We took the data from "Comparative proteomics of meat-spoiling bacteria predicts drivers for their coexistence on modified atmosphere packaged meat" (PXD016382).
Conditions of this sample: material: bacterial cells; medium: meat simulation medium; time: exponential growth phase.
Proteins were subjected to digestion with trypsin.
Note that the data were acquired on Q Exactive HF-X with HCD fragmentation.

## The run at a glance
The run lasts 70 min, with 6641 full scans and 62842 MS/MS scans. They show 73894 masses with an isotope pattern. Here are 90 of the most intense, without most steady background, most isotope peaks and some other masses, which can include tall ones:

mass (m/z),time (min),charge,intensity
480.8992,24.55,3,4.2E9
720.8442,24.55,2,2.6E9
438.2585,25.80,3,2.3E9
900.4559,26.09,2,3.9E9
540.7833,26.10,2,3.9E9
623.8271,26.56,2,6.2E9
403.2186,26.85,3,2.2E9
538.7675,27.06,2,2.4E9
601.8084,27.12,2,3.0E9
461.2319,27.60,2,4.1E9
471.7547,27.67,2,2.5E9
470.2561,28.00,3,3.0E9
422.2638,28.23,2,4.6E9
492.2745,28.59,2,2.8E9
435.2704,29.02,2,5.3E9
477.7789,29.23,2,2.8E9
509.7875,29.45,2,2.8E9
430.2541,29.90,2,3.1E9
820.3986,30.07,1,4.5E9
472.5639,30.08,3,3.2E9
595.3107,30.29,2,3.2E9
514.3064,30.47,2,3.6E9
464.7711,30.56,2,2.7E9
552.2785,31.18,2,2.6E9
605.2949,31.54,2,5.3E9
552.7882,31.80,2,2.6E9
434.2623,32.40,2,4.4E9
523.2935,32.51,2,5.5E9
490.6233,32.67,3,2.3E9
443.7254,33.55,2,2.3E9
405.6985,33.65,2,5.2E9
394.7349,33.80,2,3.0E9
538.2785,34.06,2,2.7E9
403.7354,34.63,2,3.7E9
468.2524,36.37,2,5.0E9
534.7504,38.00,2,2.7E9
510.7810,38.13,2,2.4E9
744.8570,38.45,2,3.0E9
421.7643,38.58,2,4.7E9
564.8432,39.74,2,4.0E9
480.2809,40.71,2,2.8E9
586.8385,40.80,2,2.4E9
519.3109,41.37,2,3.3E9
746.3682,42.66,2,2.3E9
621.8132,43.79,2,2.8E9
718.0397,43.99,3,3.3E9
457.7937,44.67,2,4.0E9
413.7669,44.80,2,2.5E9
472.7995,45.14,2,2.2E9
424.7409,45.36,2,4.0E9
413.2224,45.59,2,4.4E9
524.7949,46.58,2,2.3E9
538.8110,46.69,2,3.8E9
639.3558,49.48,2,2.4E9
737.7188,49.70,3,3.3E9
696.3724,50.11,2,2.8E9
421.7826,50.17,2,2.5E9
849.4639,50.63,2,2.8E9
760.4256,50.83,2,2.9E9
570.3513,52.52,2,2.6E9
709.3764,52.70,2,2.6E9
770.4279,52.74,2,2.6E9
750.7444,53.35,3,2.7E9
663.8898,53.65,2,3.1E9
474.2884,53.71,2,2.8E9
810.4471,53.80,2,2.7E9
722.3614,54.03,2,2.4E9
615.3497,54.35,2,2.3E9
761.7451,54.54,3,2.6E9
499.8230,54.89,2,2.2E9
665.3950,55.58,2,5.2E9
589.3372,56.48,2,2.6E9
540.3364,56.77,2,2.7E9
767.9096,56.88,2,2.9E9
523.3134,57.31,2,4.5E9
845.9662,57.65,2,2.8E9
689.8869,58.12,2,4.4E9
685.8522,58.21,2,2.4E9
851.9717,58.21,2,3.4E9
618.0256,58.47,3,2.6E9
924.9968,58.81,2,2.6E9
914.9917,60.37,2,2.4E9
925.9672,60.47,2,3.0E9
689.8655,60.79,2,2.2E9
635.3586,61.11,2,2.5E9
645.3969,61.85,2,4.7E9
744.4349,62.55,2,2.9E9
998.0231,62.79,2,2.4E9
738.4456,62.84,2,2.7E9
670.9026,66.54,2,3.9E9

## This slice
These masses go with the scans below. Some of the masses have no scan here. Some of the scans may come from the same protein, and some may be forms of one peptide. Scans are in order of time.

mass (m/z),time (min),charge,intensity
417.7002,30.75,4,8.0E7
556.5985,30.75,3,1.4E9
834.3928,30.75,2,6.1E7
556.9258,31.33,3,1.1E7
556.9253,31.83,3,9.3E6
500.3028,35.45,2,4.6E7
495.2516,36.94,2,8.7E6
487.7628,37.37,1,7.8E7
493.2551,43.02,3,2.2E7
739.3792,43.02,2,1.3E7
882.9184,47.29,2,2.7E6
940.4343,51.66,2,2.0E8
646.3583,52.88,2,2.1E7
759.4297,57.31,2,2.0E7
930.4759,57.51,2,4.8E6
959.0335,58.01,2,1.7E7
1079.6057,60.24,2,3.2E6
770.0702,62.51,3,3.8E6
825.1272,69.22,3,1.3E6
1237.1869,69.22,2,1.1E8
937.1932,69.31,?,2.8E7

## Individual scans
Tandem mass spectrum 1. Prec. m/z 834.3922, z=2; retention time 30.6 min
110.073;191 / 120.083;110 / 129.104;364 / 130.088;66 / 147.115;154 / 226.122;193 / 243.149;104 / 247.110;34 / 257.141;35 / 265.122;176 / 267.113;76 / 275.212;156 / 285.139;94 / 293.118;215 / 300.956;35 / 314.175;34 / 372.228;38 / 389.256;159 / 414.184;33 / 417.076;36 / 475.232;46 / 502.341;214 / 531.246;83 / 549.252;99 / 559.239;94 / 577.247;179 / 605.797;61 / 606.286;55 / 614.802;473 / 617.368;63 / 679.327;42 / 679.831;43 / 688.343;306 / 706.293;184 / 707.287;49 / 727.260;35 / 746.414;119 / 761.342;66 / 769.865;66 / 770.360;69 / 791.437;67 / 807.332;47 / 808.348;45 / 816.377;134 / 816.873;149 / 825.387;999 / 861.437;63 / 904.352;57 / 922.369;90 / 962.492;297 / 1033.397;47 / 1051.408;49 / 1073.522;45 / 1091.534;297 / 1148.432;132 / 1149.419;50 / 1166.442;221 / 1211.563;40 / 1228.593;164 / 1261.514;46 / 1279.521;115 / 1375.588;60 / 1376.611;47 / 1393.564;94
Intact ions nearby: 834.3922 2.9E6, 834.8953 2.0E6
Candidate peptides:
  EYFHETDEDINKK [0.99]
Protein: Triosephosphate isomerase (tpiA, A0AAW9K5N2)
Peaks accounted for: imm H 110.073; imm F 120.083; y1-H2O 129.104; y1-NH3 130.088; y1 147.115; int. NK 243.149; int. FH-CO 257.141; a2 265.122; int. HE 267.113; y2 275.212; int. FH 285.139; b2 293.118; y3-NH3 372.228; y3 389.256; int. FHE 414.184; y4 502.341; a4 549.252; b4-H2O 559.239; b4 577.247; y10-H2O++ 605.797; y10-NH3++ 606.286; y10++ 614.802; y5 617.368; y11-H2O++ 679.327; y11-NH3++ 679.831; y11++ 688.343; b5 706.293; y6 746.414; b12++ 761.342; y12++ 769.865; y12++ M+1 770.360; b6 807.332; precursor-H2O++ 825.387; y7 861.437; b7-H2O 904.352; b7 922.369; y8 962.492; b8-H2O 1033.397; b8 1051.408; y9-H2O 1073.522; y9 1091.534; b9-H2O 1148.432; b9 1166.442; y10-NH3 1211.563; y10 1228.593; b10-H2O 1261.514; b10 1279.521; b11 1393.564

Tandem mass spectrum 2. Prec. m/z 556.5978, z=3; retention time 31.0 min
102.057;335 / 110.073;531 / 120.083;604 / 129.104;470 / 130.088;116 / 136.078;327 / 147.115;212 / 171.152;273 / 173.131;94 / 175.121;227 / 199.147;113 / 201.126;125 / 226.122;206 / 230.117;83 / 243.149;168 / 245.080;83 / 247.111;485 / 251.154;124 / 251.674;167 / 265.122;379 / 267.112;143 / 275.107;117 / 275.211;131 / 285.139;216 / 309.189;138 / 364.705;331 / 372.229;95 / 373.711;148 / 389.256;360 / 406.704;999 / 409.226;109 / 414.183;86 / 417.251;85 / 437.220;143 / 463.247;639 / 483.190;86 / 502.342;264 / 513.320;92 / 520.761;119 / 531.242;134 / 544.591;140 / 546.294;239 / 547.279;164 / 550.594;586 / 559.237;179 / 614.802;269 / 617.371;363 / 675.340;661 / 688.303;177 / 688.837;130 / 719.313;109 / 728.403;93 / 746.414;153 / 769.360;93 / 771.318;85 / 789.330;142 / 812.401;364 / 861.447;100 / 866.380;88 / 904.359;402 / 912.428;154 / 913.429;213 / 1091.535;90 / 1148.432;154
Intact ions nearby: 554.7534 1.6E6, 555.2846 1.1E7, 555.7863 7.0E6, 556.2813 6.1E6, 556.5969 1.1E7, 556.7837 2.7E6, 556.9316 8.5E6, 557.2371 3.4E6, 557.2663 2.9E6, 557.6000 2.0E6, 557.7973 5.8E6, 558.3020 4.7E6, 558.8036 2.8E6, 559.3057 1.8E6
The same neutral mass as scan 1, at another charge and at about the same time. Shared peaks include that scan's y2, y3, y4, y5, y6, y7, y9 and y10++.
Candidate peptides:
  EYFHETDEDINKK [0.99]
Protein: Triosephosphate isomerase (tpiA, A0AAW9K5N2)
Peaks accounted for: a1 102.057; imm H 110.073; imm F 120.083; y1-H2O 129.104; y1-NH3 130.088; imm Y 136.078; y1 147.115; int. NK 243.149; int. DE 245.080; y4++ 251.674; a2 265.122; int. HE 267.112; b2-H2O 275.107; y2 275.211; int. FH 285.139; y5++ 309.189; y6-H2O++ 364.705; y3-NH3 372.229; y6++ 373.711; y3 389.256; int. FHE 414.183; int. HETD 483.190; y4 502.342; precursor-H2O+++ 550.594; b4-H2O 559.237; y10++ 614.802; y5 617.371; y6-H2O 728.403; y6 746.414; b6-H2O 789.330; y7 861.447; b7-H2O 904.359; y9 1091.535; b9-H2O 1148.432

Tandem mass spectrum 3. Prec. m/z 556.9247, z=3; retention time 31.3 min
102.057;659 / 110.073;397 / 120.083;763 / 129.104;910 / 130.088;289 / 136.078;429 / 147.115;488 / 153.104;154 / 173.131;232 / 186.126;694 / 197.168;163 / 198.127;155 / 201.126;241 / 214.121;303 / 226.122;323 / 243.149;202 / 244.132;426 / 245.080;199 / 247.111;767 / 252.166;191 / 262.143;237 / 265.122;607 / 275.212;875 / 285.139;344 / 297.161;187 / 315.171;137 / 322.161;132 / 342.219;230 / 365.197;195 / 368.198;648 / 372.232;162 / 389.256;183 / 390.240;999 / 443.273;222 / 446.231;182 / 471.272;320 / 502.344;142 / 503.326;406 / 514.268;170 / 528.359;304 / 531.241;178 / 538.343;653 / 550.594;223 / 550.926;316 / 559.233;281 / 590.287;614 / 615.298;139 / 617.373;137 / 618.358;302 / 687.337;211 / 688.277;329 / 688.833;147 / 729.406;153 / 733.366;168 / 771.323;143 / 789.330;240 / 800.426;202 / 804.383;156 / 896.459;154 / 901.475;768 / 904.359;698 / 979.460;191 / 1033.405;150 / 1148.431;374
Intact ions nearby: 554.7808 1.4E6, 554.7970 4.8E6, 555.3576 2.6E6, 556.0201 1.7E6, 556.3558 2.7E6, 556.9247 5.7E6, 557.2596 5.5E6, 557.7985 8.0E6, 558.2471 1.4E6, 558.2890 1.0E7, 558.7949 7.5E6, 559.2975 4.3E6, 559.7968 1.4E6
Against scan 2, this peptide measures about 0.98 Da heavier. The peaks in common include that scan's y1 and y2. Moved by the same mass, divided by the ion's charge: scan 2's y3 to 390.240, y4 to 503.326, y4++ to 252.166, y5 to 618.358, y10++ to 615.298.
Candidate peptides:
  EYFHETDEDIN[+0.9840]KK [0.95]
Protein: Triosephosphate isomerase (tpiA, A0AAW9K5N2)
Peaks accounted for: a1 102.057; imm H 110.073; imm F 120.083; y1-H2O 129.104; y1-NH3 130.088; imm Y 136.078; y1 147.115; int. N[+0.9840]K 244.132; int. DE 245.080; y4++ 252.166; a2 265.122; y2 275.212; int. FH 285.139; y6-H2O++ 365.197; y3-H2O 372.232; y3 390.240; y4 503.326; precursor-H2O+++ 550.926; b4-H2O 559.233; y10++ 615.298; y5 618.358; b5-H2O 688.277; y11++ 688.833; b6-H2O 789.330; b7-H2O 904.359; b8-H2O 1033.405; b9-H2O 1148.431

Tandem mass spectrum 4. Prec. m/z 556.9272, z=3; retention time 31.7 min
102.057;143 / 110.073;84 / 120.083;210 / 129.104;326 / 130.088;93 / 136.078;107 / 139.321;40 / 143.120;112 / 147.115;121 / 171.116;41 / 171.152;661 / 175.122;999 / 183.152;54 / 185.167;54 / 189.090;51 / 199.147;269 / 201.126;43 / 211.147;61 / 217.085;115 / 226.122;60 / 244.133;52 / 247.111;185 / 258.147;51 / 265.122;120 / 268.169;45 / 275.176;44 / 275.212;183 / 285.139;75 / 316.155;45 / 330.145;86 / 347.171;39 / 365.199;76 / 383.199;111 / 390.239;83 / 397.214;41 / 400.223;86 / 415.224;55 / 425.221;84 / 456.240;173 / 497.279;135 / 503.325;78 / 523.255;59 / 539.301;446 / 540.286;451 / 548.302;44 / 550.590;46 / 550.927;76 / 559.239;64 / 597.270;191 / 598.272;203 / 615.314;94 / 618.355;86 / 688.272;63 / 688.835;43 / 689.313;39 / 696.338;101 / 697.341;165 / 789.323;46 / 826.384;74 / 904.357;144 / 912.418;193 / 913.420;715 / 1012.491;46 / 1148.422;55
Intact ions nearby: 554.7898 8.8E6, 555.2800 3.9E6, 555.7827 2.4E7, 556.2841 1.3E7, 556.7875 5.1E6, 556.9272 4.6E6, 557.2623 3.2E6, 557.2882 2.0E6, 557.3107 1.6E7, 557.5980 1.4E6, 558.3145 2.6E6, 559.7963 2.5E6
Same precursor as scan 3 and at about the same time. Shared peaks include scan 3's y1, y2, y3, y4, y5 and y11++.
Candidate peptides:
  EYFHETDEDIN[+0.9840]KK [0.90]
Protein: Triosephosphate isomerase (tpiA, A0AAW9K5N2)
Peaks accounted for: a1 102.057; imm H 110.073; imm F 120.083; y1-H2O 129.104; y1-NH3 130.088; imm Y 136.078; y1 147.115; a2 265.122; y2 275.212; y6-H2O++ 365.199; y3 390.239; y4 503.325; precursor-H2O+++ 550.927; b4-H2O 559.239; y5 618.355; y11++ 688.835; b6-H2O 789.323; b7-H2O 904.357; b9-H2O 1148.422

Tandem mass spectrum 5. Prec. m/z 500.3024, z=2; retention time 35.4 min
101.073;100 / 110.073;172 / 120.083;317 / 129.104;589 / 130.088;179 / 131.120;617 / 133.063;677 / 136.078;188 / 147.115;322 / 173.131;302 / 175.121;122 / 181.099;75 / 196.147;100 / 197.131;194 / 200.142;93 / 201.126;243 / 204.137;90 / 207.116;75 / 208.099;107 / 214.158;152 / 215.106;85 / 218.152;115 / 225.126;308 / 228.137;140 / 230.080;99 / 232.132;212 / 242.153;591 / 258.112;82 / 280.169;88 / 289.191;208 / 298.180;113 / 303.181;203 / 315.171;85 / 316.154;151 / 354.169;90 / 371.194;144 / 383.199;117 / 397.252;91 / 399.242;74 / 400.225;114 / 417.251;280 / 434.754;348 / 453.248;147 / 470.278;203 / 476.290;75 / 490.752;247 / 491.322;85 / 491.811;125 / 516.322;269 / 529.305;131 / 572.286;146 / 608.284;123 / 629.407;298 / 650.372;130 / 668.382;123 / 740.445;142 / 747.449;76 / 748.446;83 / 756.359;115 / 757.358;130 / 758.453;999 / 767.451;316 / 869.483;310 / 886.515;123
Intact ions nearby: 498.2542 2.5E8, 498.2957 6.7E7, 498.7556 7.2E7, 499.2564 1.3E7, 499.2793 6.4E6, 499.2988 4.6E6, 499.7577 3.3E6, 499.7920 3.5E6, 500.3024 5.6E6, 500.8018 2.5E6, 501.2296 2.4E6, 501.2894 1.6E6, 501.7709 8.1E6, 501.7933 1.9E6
Candidate peptides:
  LQELVQAAK [0.99]
Protein: Triosephosphate isomerase (tpiA, A0AAW9K5N2)
Peaks accounted for: imm Q 101.073; y1-H2O 129.104; y1-NH3 130.088; y1 147.115; y2-H2O 200.142; y2-NH3 201.126; a2 214.158; y2 218.152; b2-NH3 225.126; int. VQ 228.137; b2 242.153; int. QE 258.112; y3 289.191; b3-NH3 354.169; b3 371.194; y4-H2O 399.242; y4-NH3 400.225; y4 417.251; y8-H2O++ 434.754; y5 516.322; y6 629.407; y7-H2O 740.445; y7 758.453; y8-NH3 869.483; y8 886.515

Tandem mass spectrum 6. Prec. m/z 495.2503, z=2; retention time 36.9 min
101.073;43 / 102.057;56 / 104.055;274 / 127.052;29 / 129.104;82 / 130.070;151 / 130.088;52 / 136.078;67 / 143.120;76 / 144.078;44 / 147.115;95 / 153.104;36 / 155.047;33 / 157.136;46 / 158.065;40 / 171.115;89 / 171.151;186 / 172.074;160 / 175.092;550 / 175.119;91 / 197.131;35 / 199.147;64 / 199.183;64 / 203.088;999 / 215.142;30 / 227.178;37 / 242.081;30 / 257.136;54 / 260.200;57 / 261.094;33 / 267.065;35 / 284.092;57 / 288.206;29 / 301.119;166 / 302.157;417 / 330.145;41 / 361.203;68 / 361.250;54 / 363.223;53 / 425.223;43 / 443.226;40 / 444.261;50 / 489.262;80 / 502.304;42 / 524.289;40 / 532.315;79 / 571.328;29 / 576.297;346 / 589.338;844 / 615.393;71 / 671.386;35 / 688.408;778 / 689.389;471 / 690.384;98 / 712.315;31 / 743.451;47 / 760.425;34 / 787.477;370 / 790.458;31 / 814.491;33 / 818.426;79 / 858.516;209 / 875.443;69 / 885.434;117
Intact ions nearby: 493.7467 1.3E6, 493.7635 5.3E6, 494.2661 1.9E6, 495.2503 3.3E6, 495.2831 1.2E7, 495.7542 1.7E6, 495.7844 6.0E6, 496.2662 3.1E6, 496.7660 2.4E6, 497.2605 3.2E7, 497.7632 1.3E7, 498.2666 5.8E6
Candidate peptides:
  NGELSQWR [0.90]
Protein: DUF924 family protein (RAK27_09745, A0AAW9K5K9)
Peaks accounted for: imm Q 101.073; imm E 102.057; a2 144.078; b2-NH3 155.047; b2 172.074; y1 175.119; b3-NH3 284.092; b3 301.119; y2 361.203; y3 489.262; y4 576.297; y6 818.426; y7 875.443

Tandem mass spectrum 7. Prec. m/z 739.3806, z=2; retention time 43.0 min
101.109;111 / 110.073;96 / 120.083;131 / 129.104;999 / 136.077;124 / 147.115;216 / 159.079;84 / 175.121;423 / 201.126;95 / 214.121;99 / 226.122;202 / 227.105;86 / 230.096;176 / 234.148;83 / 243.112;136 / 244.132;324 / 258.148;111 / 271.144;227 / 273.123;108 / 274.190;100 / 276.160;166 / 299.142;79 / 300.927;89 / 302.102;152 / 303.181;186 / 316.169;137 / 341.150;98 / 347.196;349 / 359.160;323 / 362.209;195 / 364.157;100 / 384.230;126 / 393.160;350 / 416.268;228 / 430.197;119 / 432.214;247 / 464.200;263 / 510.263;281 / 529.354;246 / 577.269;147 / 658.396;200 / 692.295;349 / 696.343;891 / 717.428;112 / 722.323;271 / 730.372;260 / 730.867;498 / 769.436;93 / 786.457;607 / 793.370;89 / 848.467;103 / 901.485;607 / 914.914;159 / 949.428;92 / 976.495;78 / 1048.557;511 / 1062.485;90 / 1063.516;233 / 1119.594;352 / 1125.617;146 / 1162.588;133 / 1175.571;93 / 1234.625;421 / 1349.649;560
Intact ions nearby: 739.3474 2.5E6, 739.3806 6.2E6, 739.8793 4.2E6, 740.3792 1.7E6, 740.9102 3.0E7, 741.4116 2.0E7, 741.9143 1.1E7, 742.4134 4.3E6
Candidate peptides:
  KDDAFDQELLQR [0.99]
Protein: DUF924 family protein (RAK27_09745, A0AAW9K5K9)
Peaks accounted for: a1 101.109; imm F 120.083; y1 175.121; b2-H2O 226.122; b2-NH3 227.105; b2 244.132; int. DDA 302.102; y2 303.181; b3-H2O 341.150; b3 359.160; y3 416.268; b4 430.197; y4 529.354; b5 577.269; y5 658.396; b6 692.295; precursor-H2O++ 730.372; precursor-NH3++ 730.867; y6-NH3 769.436; y6 786.457; y7 901.485; y8 1048.557; b9 1062.485; y9 1119.594; b10 1175.571; y10 1234.625; y11 1349.649

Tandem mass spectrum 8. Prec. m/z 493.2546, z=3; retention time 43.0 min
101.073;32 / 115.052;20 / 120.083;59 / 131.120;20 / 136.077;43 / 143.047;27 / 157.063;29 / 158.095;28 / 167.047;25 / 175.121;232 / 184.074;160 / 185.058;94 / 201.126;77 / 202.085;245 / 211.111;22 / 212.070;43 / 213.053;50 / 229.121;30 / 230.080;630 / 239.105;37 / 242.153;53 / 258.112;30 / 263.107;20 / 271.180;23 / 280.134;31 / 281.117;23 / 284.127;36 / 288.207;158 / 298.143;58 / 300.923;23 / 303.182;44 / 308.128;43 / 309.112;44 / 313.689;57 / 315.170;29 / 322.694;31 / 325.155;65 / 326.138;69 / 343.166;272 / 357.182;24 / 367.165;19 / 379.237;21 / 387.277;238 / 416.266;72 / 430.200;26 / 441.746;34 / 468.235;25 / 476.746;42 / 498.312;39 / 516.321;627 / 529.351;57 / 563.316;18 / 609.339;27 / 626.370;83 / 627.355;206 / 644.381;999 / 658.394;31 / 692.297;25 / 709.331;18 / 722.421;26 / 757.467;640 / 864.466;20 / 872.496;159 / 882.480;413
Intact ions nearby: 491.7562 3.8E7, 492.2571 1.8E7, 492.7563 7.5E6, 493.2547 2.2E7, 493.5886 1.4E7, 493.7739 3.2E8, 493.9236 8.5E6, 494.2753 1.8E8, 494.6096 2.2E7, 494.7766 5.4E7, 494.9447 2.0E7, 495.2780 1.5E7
The same neutral mass as scan 7, in a different charge state and at about the same time. Recurring here: that scan's b4, b6, y1, y2, y3, y4 and y5.
Candidate peptides:
  KDDAFDQELLQR [0.90]
Protein: DUF924 family protein (RAK27_09745, A0AAW9K5K9)
Peaks accounted for: imm Q 101.073; imm F 120.083; y1-NH3 158.095; y1 175.121; b5-H2O++ 280.134; y2 303.182; y3 416.266; b4 430.200; y4 529.351; y5 658.394; b6 692.297
Probable second peptide in the scan: NDLQEVLR [z=2] - b2 230.080; y2 288.207; b3 343.166; y3 387.277; y4 516.321; y5 644.381; y6 757.467; y7 872.496

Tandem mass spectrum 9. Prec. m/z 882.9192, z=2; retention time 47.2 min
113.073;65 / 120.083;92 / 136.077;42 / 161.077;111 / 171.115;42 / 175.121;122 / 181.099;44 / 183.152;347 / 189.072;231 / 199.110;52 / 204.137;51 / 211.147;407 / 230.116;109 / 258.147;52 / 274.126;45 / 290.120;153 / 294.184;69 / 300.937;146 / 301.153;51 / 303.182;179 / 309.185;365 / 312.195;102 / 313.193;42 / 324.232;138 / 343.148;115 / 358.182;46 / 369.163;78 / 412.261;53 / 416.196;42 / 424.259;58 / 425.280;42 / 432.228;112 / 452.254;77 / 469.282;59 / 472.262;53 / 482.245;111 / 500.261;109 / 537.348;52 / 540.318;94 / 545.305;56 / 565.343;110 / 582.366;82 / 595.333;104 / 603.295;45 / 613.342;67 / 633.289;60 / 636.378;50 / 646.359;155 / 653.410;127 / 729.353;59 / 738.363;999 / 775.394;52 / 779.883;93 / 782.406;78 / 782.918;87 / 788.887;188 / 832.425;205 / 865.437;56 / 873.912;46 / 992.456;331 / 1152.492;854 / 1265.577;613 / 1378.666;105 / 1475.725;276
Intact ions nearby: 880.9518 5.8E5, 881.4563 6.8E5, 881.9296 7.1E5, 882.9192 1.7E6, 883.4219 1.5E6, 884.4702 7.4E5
Candidate peptides:
  GMTPIIC[+57.0215]C[+57.0215]GETLEQR [0.99]
Protein: Triosephosphate isomerase (tpiA, A0AAW9K5N2)
Peaks accounted for: a2 161.077; int. TP-CO 171.115; y1 175.121; int. TP-H2O 181.099; int. PI-CO 183.152; b2 189.072; int. TP 199.110; int. PI 211.147; int. IC[+57.0215] 274.126; b3 290.120; int. TPI-H2O 294.184; y2 303.182; int. TPI 312.195; int. PII 324.232; b4-H2O 369.163; int. TPII 425.280; y3 432.228; a5 472.262; b5-H2O 482.245; b5 500.261; y4 545.305; b6-H2O 595.333; b6 613.342; y10++ 633.289; y5 646.359; y12-H2O++ 729.353; y12++ 738.363; y6 775.394; y13-H2O++ 779.883; y13++ 788.887; y7 832.425; precursor-H2O++ 873.912; y8 992.456; y9 1152.492; y10 1265.577; y11 1378.666; y12 1475.725

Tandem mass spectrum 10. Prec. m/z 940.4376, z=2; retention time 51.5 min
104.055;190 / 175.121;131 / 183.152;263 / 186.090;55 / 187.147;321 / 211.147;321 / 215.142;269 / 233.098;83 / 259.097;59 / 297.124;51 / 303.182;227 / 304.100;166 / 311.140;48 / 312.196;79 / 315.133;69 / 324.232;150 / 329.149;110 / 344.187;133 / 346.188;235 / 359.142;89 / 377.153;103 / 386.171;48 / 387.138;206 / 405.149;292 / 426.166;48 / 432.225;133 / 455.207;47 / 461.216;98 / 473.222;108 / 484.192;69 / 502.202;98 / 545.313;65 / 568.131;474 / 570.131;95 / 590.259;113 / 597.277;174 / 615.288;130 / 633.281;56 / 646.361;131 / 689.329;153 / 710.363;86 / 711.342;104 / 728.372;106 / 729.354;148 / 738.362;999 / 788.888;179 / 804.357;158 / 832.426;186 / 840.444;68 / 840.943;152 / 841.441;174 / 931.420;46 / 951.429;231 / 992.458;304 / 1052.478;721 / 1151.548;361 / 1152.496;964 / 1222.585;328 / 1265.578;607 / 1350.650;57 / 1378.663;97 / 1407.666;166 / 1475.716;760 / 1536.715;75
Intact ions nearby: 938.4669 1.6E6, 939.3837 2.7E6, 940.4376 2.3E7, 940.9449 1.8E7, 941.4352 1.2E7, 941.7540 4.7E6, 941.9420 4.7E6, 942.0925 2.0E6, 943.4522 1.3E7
Compared with scan 9, the neutral mass is about 115.04 Da heavier. The peaks in common include that scan's y7, y8, y9, y10, y11, y12, y12++ and y13++. Moved by the same mass: scan 9's b2 to 304.100 (b3 here), b3 to 405.149 (b4 here), b5 to 615.288 (b6 here), b6 to 728.372 (b7 here).
Candidate peptides:
  N[+0.9840]GMTPIIC[+57.0215]C[+57.0215]GETLEQR [0.98]
Protein: Triosephosphate isomerase (tpiA, A0AAW9K5N2)
Peaks accounted for: imm M 104.055; y1 175.121; int. PI-CO 183.152; int. TL-CO 187.147; int. PI 211.147; int. TL 215.142; int. MT 233.098; y2 303.182; b3 304.100; int. TPI 312.196; int. PII 324.232; int. ETL 344.187; a4 377.153; b4-H2O 387.138; b4 405.149; y3 432.225; b5-H2O 484.192; b5 502.202; y4 545.313; b6-H2O 597.277; b6 615.288; y5 646.361; b7-H2O 710.363; b7-NH3 711.342; b7 728.372; y12-H2O++ 729.354; y12++ 738.362; y13++ 788.888; y7 832.426; precursor-H2O++ 931.420; y8 992.458; y9 1152.496; y10 1265.578; y11 1378.663; y12 1475.716

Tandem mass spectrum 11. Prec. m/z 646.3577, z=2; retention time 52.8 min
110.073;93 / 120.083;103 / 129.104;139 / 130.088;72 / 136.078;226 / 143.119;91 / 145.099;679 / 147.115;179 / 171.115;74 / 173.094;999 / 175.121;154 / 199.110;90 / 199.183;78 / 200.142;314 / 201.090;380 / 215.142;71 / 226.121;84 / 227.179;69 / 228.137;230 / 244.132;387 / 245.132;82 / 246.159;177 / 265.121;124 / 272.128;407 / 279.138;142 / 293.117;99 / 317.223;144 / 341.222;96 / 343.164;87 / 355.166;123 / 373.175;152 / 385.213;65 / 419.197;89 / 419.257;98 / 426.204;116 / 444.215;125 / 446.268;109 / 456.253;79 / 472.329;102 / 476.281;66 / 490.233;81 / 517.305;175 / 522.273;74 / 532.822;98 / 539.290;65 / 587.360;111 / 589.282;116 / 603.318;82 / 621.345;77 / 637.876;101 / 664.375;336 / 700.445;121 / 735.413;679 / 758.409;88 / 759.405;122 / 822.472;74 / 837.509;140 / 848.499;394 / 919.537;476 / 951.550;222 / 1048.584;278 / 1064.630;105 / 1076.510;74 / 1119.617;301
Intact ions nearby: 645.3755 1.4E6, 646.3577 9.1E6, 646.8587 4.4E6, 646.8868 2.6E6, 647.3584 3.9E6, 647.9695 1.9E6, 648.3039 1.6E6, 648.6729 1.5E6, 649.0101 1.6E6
Candidate peptides:
  TAAEALAFAEAVK [0.99]
Protein: Triosephosphate isomerase (tpiA, A0AAW9K5N2)
Peaks accounted for: imm F 120.083; y1-H2O 129.104; y1-NH3 130.088; int. AV-CO 143.119; a2 145.099; y1 147.115; int. AV 171.115; b2 173.094; int. AE 201.090; b3-H2O 226.121; b3 244.132; int. AAE 272.128; y3 317.223; int. AAEA 343.164; b4-H2O 355.166; b4 373.175; int. AEAL 385.213; int. AFAE 419.197; b5-H2O 426.204; b5 444.215; y4 446.268; y5 517.305; b6-H2O 539.290; y6 664.375; y7 735.413; y8 848.499; y9 919.537; y10 1048.584; y11 1119.617

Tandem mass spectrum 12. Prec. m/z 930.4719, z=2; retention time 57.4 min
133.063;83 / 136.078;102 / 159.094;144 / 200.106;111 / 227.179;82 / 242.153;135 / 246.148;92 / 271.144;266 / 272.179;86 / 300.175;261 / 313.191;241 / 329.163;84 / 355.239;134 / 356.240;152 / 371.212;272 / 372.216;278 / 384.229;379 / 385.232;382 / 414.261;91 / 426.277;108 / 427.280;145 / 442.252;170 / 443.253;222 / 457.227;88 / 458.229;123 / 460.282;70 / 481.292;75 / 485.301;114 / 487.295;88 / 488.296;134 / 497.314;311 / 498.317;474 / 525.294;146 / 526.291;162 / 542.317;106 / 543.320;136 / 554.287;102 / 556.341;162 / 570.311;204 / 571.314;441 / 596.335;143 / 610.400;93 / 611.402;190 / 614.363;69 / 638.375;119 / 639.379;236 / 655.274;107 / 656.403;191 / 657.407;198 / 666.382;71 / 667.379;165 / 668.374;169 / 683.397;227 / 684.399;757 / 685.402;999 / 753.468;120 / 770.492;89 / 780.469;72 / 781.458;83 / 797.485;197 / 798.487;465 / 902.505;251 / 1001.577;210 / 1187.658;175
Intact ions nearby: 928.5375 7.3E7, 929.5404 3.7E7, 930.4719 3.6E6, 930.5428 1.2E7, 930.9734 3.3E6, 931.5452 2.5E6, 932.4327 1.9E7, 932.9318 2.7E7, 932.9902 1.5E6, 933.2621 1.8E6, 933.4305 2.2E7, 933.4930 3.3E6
Candidate peptides:
  EAGETNAWVSGQIEGALK [0.60]
Protein: Triosephosphate isomerase (tpiA, A0AAW9K5N2), if the peptide is right
Peaks accounted for: imm W 159.094; b7-H2O 655.274; y9 902.505; y10 1001.577; y11 1187.658

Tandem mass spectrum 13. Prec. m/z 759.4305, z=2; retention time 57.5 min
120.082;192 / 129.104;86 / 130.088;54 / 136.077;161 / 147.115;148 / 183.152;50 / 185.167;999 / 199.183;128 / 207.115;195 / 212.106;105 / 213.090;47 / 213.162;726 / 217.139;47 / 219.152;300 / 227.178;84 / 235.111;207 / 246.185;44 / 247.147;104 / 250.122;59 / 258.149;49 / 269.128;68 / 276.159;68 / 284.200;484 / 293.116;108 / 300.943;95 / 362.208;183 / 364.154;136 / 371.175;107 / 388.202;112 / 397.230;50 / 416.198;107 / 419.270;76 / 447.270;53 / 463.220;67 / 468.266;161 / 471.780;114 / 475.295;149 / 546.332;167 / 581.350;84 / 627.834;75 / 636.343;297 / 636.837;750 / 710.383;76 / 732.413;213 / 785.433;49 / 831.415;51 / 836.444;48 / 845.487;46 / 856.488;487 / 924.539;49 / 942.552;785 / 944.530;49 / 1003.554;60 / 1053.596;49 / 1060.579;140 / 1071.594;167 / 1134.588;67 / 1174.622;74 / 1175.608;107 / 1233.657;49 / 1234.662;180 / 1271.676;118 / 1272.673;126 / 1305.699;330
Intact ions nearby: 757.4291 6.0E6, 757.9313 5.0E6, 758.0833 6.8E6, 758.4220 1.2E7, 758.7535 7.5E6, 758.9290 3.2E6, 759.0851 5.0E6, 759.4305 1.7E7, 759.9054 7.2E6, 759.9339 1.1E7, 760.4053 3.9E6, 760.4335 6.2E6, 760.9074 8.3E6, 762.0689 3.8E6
Candidate peptides:
  VIAYEPIWAIGTGK [0.50]
  VLAYEPIWAIGTGK [0.50]
The I/L forms fit the peaks equally well.
Protein: Triosephosphate isomerase (tpiA, A0AAW9K5N2)
Peaks accounted for, assuming the first: y1-H2O 129.104; y1-NH3 130.088; imm Y 136.077; y1 147.115; a2 185.167; int. AY-CO 207.115; b2 213.162; int. AY 235.111; b3 284.200; int. YE 293.116; y4 362.208; int. AYE 364.154; int. PIW 397.230; a4 419.270; b4 447.270; int. PIWA 468.266; y9++ 471.780; y5 475.295; y6 546.332; int. PIWAI 581.350; y7 732.413; y9-H2O 924.539; y9 942.552; y10 1071.594; y11 1234.662; y12 1305.699

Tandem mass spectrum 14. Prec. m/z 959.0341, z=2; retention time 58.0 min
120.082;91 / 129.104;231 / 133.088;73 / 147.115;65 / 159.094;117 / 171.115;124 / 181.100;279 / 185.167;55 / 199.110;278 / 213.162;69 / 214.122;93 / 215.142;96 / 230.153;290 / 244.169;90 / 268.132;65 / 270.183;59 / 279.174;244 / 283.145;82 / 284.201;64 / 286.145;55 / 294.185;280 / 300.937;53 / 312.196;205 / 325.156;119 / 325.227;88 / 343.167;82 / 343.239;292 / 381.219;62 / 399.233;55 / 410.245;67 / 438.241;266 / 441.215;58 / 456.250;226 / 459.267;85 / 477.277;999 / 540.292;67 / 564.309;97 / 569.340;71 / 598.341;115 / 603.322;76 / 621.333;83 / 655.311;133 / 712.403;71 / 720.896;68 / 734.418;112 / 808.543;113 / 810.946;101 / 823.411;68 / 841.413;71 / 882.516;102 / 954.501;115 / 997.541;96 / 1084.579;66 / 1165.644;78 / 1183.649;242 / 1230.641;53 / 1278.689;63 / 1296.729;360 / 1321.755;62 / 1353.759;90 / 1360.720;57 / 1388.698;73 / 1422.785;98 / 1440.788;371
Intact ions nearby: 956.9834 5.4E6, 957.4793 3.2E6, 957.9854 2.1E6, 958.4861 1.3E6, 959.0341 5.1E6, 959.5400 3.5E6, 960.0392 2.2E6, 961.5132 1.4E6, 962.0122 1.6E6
Candidate peptides:
  TKIPANSAVDSVIGSPTLF [0.98]
Protein: Triosephosphate isomerase (tpiA, A0AAW9K5N2)
Peaks accounted for: imm F 120.082; int. AV 171.115; int. PT-H2O 181.100; int. VI-CO 185.167; int. PT 199.110; int. VI 213.162; int. TL 215.142; b2 230.153; int. VIG 270.183; y2 279.174; int. PAN 283.145; int. AVD 286.145; int. PTL-H2O 294.185; int. PTL 312.196; b3-H2O 325.227; int. GSPT 343.167; b3 343.239; int. PANSA 441.215; y4-H2O 459.267; y4 477.277; y5 564.309; y6-H2O 603.322; y6 621.333; b7 712.403; b15++ 720.896; y7 734.418; b17-H2O++ 810.946; b9 882.516; b10 997.541; b11 1084.579; b12-H2O 1165.644; b12 1183.649; b13 1296.729; b14 1353.759; b15-H2O 1422.785; b15 1440.788

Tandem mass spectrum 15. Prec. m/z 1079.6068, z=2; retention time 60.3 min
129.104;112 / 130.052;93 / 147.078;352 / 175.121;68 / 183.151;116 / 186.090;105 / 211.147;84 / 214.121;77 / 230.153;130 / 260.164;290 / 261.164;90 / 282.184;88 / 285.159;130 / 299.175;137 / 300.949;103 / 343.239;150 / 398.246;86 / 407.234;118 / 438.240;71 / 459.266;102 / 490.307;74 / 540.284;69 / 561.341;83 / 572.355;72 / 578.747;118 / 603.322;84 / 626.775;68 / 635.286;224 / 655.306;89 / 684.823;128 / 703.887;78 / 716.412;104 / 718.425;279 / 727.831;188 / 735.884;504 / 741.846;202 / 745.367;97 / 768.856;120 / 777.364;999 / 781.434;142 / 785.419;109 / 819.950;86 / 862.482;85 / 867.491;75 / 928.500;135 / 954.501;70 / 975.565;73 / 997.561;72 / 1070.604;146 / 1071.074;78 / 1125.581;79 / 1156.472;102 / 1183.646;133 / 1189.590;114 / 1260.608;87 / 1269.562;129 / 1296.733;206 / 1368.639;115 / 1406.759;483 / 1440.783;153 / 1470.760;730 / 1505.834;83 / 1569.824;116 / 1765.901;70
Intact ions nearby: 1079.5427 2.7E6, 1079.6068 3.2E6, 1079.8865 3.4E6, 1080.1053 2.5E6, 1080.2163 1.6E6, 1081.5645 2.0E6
Compared with scan 14, the neutral mass is about 241.15 Da heavier. Recurring here: scan 14's b2, b3, b12, b13 and b15. Shifted by that mass: that scan's y4 to 718.425 (y6 here), y6 to 862.482 (y8 here), y7 to 975.565 (y9 here).
Candidate peptides:
  TKIPANSAVDSVIGSPTLFLQ [0.90]
Protein: Triosephosphate isomerase (tpiA, A0AAW9K5N2)
Peaks accounted for: y1-NH3 130.052; y1 147.078; b2 230.153; y2 260.164; int. IPA 282.184; b3 343.239; y3 407.234; int. PTLF 459.266; int. PANSAV 540.284; int. PTLFL 572.355; y6 718.425; b17++ 819.950; y8 862.482; b18-H2O++ 867.491; y9 975.565; b20-H2O++ 997.561; precursor-H2O++ 1070.604; b12 1183.646; b13 1296.733; b15 1440.783

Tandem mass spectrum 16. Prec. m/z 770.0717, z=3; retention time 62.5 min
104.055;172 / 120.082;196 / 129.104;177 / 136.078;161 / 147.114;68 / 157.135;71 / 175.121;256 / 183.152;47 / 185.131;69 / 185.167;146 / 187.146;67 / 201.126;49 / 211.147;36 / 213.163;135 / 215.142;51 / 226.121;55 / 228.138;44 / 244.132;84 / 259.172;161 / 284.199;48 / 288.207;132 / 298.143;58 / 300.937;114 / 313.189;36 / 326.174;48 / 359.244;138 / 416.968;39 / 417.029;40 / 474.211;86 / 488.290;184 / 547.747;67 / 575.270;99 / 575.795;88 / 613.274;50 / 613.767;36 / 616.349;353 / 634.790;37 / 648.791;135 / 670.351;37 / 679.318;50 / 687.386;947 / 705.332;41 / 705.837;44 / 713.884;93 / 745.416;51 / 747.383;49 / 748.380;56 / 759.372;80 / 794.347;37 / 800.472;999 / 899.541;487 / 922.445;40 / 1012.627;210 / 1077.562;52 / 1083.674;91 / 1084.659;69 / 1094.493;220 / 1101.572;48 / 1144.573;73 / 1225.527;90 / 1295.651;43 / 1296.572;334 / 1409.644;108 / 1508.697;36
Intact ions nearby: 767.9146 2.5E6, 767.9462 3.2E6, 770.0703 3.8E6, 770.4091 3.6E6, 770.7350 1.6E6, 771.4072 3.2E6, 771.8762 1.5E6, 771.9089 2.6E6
Candidate peptides:
  DKPEAFAYDGMALVLAQEAIR [0.98]
Protein: DUF924 family protein (RAK27_09745, A0AAW9K5K9)
Peaks accounted for: imm M 104.055; imm F 120.082; imm Y 136.078; int. AL-CO 157.135; y1 175.121; int. AL 185.131; int. LV-CO 185.167; int. LV 213.163; b2-H2O 226.121; b2 244.132; int. ALV 284.199; y2 288.207; int. PEA 298.143; a3 313.189; y3 359.244; y4 488.290; b10++ 547.747; b11++ 613.274; y5 616.349; b12++ 648.791; int. PEAFAY 679.318; y6 687.386; b13++ 705.332; b13++ M+1 705.837; b7 759.372; y7 800.472; y8 899.541; b8 922.445; y9 1012.627; y10 1083.674; b10 1094.493; b11 1225.527; b12 1296.572; b13 1409.644

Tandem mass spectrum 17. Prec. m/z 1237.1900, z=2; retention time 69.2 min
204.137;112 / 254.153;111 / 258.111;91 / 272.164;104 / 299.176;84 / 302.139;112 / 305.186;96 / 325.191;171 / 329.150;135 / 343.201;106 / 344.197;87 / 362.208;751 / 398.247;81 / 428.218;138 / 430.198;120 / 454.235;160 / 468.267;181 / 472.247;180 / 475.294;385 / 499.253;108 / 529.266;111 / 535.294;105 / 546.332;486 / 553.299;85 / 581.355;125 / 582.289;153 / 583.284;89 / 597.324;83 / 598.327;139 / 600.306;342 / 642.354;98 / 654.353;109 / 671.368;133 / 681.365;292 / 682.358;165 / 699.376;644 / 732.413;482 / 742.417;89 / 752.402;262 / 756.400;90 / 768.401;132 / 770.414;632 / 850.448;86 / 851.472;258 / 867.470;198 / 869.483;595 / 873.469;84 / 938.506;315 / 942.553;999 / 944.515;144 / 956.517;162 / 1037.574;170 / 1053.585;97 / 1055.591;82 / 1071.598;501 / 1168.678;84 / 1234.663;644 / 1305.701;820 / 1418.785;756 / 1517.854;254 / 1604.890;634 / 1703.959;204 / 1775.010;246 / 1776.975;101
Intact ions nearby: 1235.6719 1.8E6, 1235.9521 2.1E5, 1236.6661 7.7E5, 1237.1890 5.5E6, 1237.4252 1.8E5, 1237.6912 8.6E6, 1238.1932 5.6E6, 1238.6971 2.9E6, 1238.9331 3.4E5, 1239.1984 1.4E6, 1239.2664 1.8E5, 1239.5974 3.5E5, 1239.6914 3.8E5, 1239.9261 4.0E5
Candidate peptides:
  GLTAEQVAVSVIAYEPIWAIGTGK [0.99]
Protein: Triosephosphate isomerase (tpiA, A0AAW9K5N2)
Peaks accounted for: y2 204.137; b3-H2O 254.153; int. EQ 258.111; b3 272.164; int. QVA 299.176; int. TAE 302.139; y3 305.186; b4-H2O 325.191; int. AEQ 329.150; b4 343.201; y4-H2O 344.197; y4 362.208; int. QVAV 398.247; int. AEQV 428.218; int. TAEQ 430.198; b5-H2O 454.235; int. PIWA 468.267; b5 472.247; y5 475.294; y6 546.332; int. PIWAI 581.355; b6-NH3 583.284; b6 600.306; b7-H2O 681.365; b7 699.376; y7 732.413; a8 742.417; b8-H2O 752.402; b8 770.414; b9-H2O 851.472; b9 869.483; b10-H2O 938.506; y9 942.553; b10 956.517; b11-H2O 1037.574; y10-H2O 1053.585; b11 1055.591; y10 1071.598; b12 1168.678; y11 1234.663; y12 1305.701; y13 1418.785; y14 1517.854; y15 1604.890; y16 1703.959; y17 1775.010

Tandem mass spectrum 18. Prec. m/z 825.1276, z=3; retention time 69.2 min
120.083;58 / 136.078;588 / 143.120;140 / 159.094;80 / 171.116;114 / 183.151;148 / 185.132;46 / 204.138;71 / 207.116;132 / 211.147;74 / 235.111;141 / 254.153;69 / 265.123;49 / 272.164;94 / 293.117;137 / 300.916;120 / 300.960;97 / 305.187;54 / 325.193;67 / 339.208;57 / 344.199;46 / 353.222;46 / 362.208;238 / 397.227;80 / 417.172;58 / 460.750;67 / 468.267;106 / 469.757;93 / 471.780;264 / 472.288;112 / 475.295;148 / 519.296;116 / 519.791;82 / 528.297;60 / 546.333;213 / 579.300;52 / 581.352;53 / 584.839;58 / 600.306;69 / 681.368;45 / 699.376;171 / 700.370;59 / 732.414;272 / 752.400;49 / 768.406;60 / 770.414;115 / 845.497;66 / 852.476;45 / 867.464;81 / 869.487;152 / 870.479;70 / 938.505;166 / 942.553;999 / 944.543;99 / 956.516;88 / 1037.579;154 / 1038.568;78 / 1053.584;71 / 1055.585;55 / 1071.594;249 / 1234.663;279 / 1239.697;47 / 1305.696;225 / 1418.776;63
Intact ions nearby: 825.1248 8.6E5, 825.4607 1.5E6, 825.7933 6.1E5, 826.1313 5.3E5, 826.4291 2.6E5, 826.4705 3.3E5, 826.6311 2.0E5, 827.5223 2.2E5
The same neutral mass as scan 17, at another charge and at about the same time. Recurring here: that scan's y5, y6, y7, y9, y10, y11, y12 and y13.
Candidate peptides:
  GLTAEQVAVSVIAYEPIWAIGTGK [0.99]
Protein: Triosephosphate isomerase (tpiA, A0AAW9K5N2)
Peaks accounted for: imm Y 136.078; a2 143.120; imm W 159.094; b2 171.116; int. PI-CO 183.151; int. IA 185.132; y2 204.138; int. AY-CO 207.116; int. PI 211.147; int. AY 235.111; b3-H2O 254.153; int. YE-CO 265.123; b3 272.164; int. YE 293.117; y3 305.187; b4-H2O 325.193; y4-H2O 344.199; y4 362.208; int. PIW 397.227; int. PIWA 468.267; y9++ 471.780; y5 475.295; y6 546.333; int. PIWAI 581.352; b6 600.306; b7-H2O 681.368; b7 699.376; y7 732.414; b8-H2O 752.400; b8 770.414; y8 845.497; y16++ 852.476; b9 869.487; b10-H2O 938.505; y9 942.553; b10 956.516; b11-H2O 1037.579; b11-NH3 1038.568; y10-H2O 1053.584; b11 1055.585; y10 1071.594; y11 1234.663; b13 1239.697; y12 1305.696; y13 1418.776

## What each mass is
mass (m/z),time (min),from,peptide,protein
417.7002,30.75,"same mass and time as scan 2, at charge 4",EYFHETDEDINKK,tpiA
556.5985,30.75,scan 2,EYFHETDEDINKK,tpiA
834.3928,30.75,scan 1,EYFHETDEDINKK,tpiA
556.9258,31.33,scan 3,EYFHETDEDIN[+0.9840]KK,tpiA
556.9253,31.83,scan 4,EYFHETDEDIN[+0.9840]KK,tpiA
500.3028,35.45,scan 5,LQELVQAAK,tpiA
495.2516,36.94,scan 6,NGELSQWR,DUF924 family protein (A0AAW9K5K9)
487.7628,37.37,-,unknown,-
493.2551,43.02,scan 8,KDDAFDQELLQR,DUF924 family protein (A0AAW9K5K9)
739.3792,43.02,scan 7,KDDAFDQELLQR,DUF924 family protein (A0AAW9K5K9)
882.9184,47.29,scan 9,GMTPIIC[+57.0215]C[+57.0215]GETLEQR,tpiA
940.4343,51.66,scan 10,N[+0.9840]GMTPIIC[+57.0215]C[+57.0215]GETLEQR,tpiA
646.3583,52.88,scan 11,TAAEALAFAEAVK,tpiA
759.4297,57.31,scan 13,VIAYEPIWAIGTGK (I or L uncertain),tpiA
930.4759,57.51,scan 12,EAGETNAWVSGQIEGALK (uncertain),"tpiA, if the peptide is right"
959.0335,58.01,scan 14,TKIPANSAVDSVIGSPTLF,tpiA
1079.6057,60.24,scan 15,TKIPANSAVDSVIGSPTLFLQ,tpiA
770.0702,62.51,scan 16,DKPEAFAYDGMALVLAQEAIR,DUF924 family protein (A0AAW9K5K9)
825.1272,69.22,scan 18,GLTAEQVAVSVIAYEPIWAIGTGK,tpiA
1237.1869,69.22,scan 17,GLTAEQVAVSVIAYEPIWAIGTGK,tpiA
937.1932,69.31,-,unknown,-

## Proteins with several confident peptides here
- Scans 1, 2, 3, 4, 5, 9, 10, 11, 13, 14, 15, 17 and 18: 9 peptides of Triosephosphate isomerase (tpiA, A0AAW9K5N2). These scans cover residues 15-55, 100-112, 119-134 and 153-176 of its 251 residues. Scan 12 may belong here too.
- Scans 6, 7, 8 and 16: 3 peptides of DUF924 family protein (RAK27_09745, A0AAW9K5K9). These scans cover residues 22-33, 43-50 and 73-93 of its 179 residues.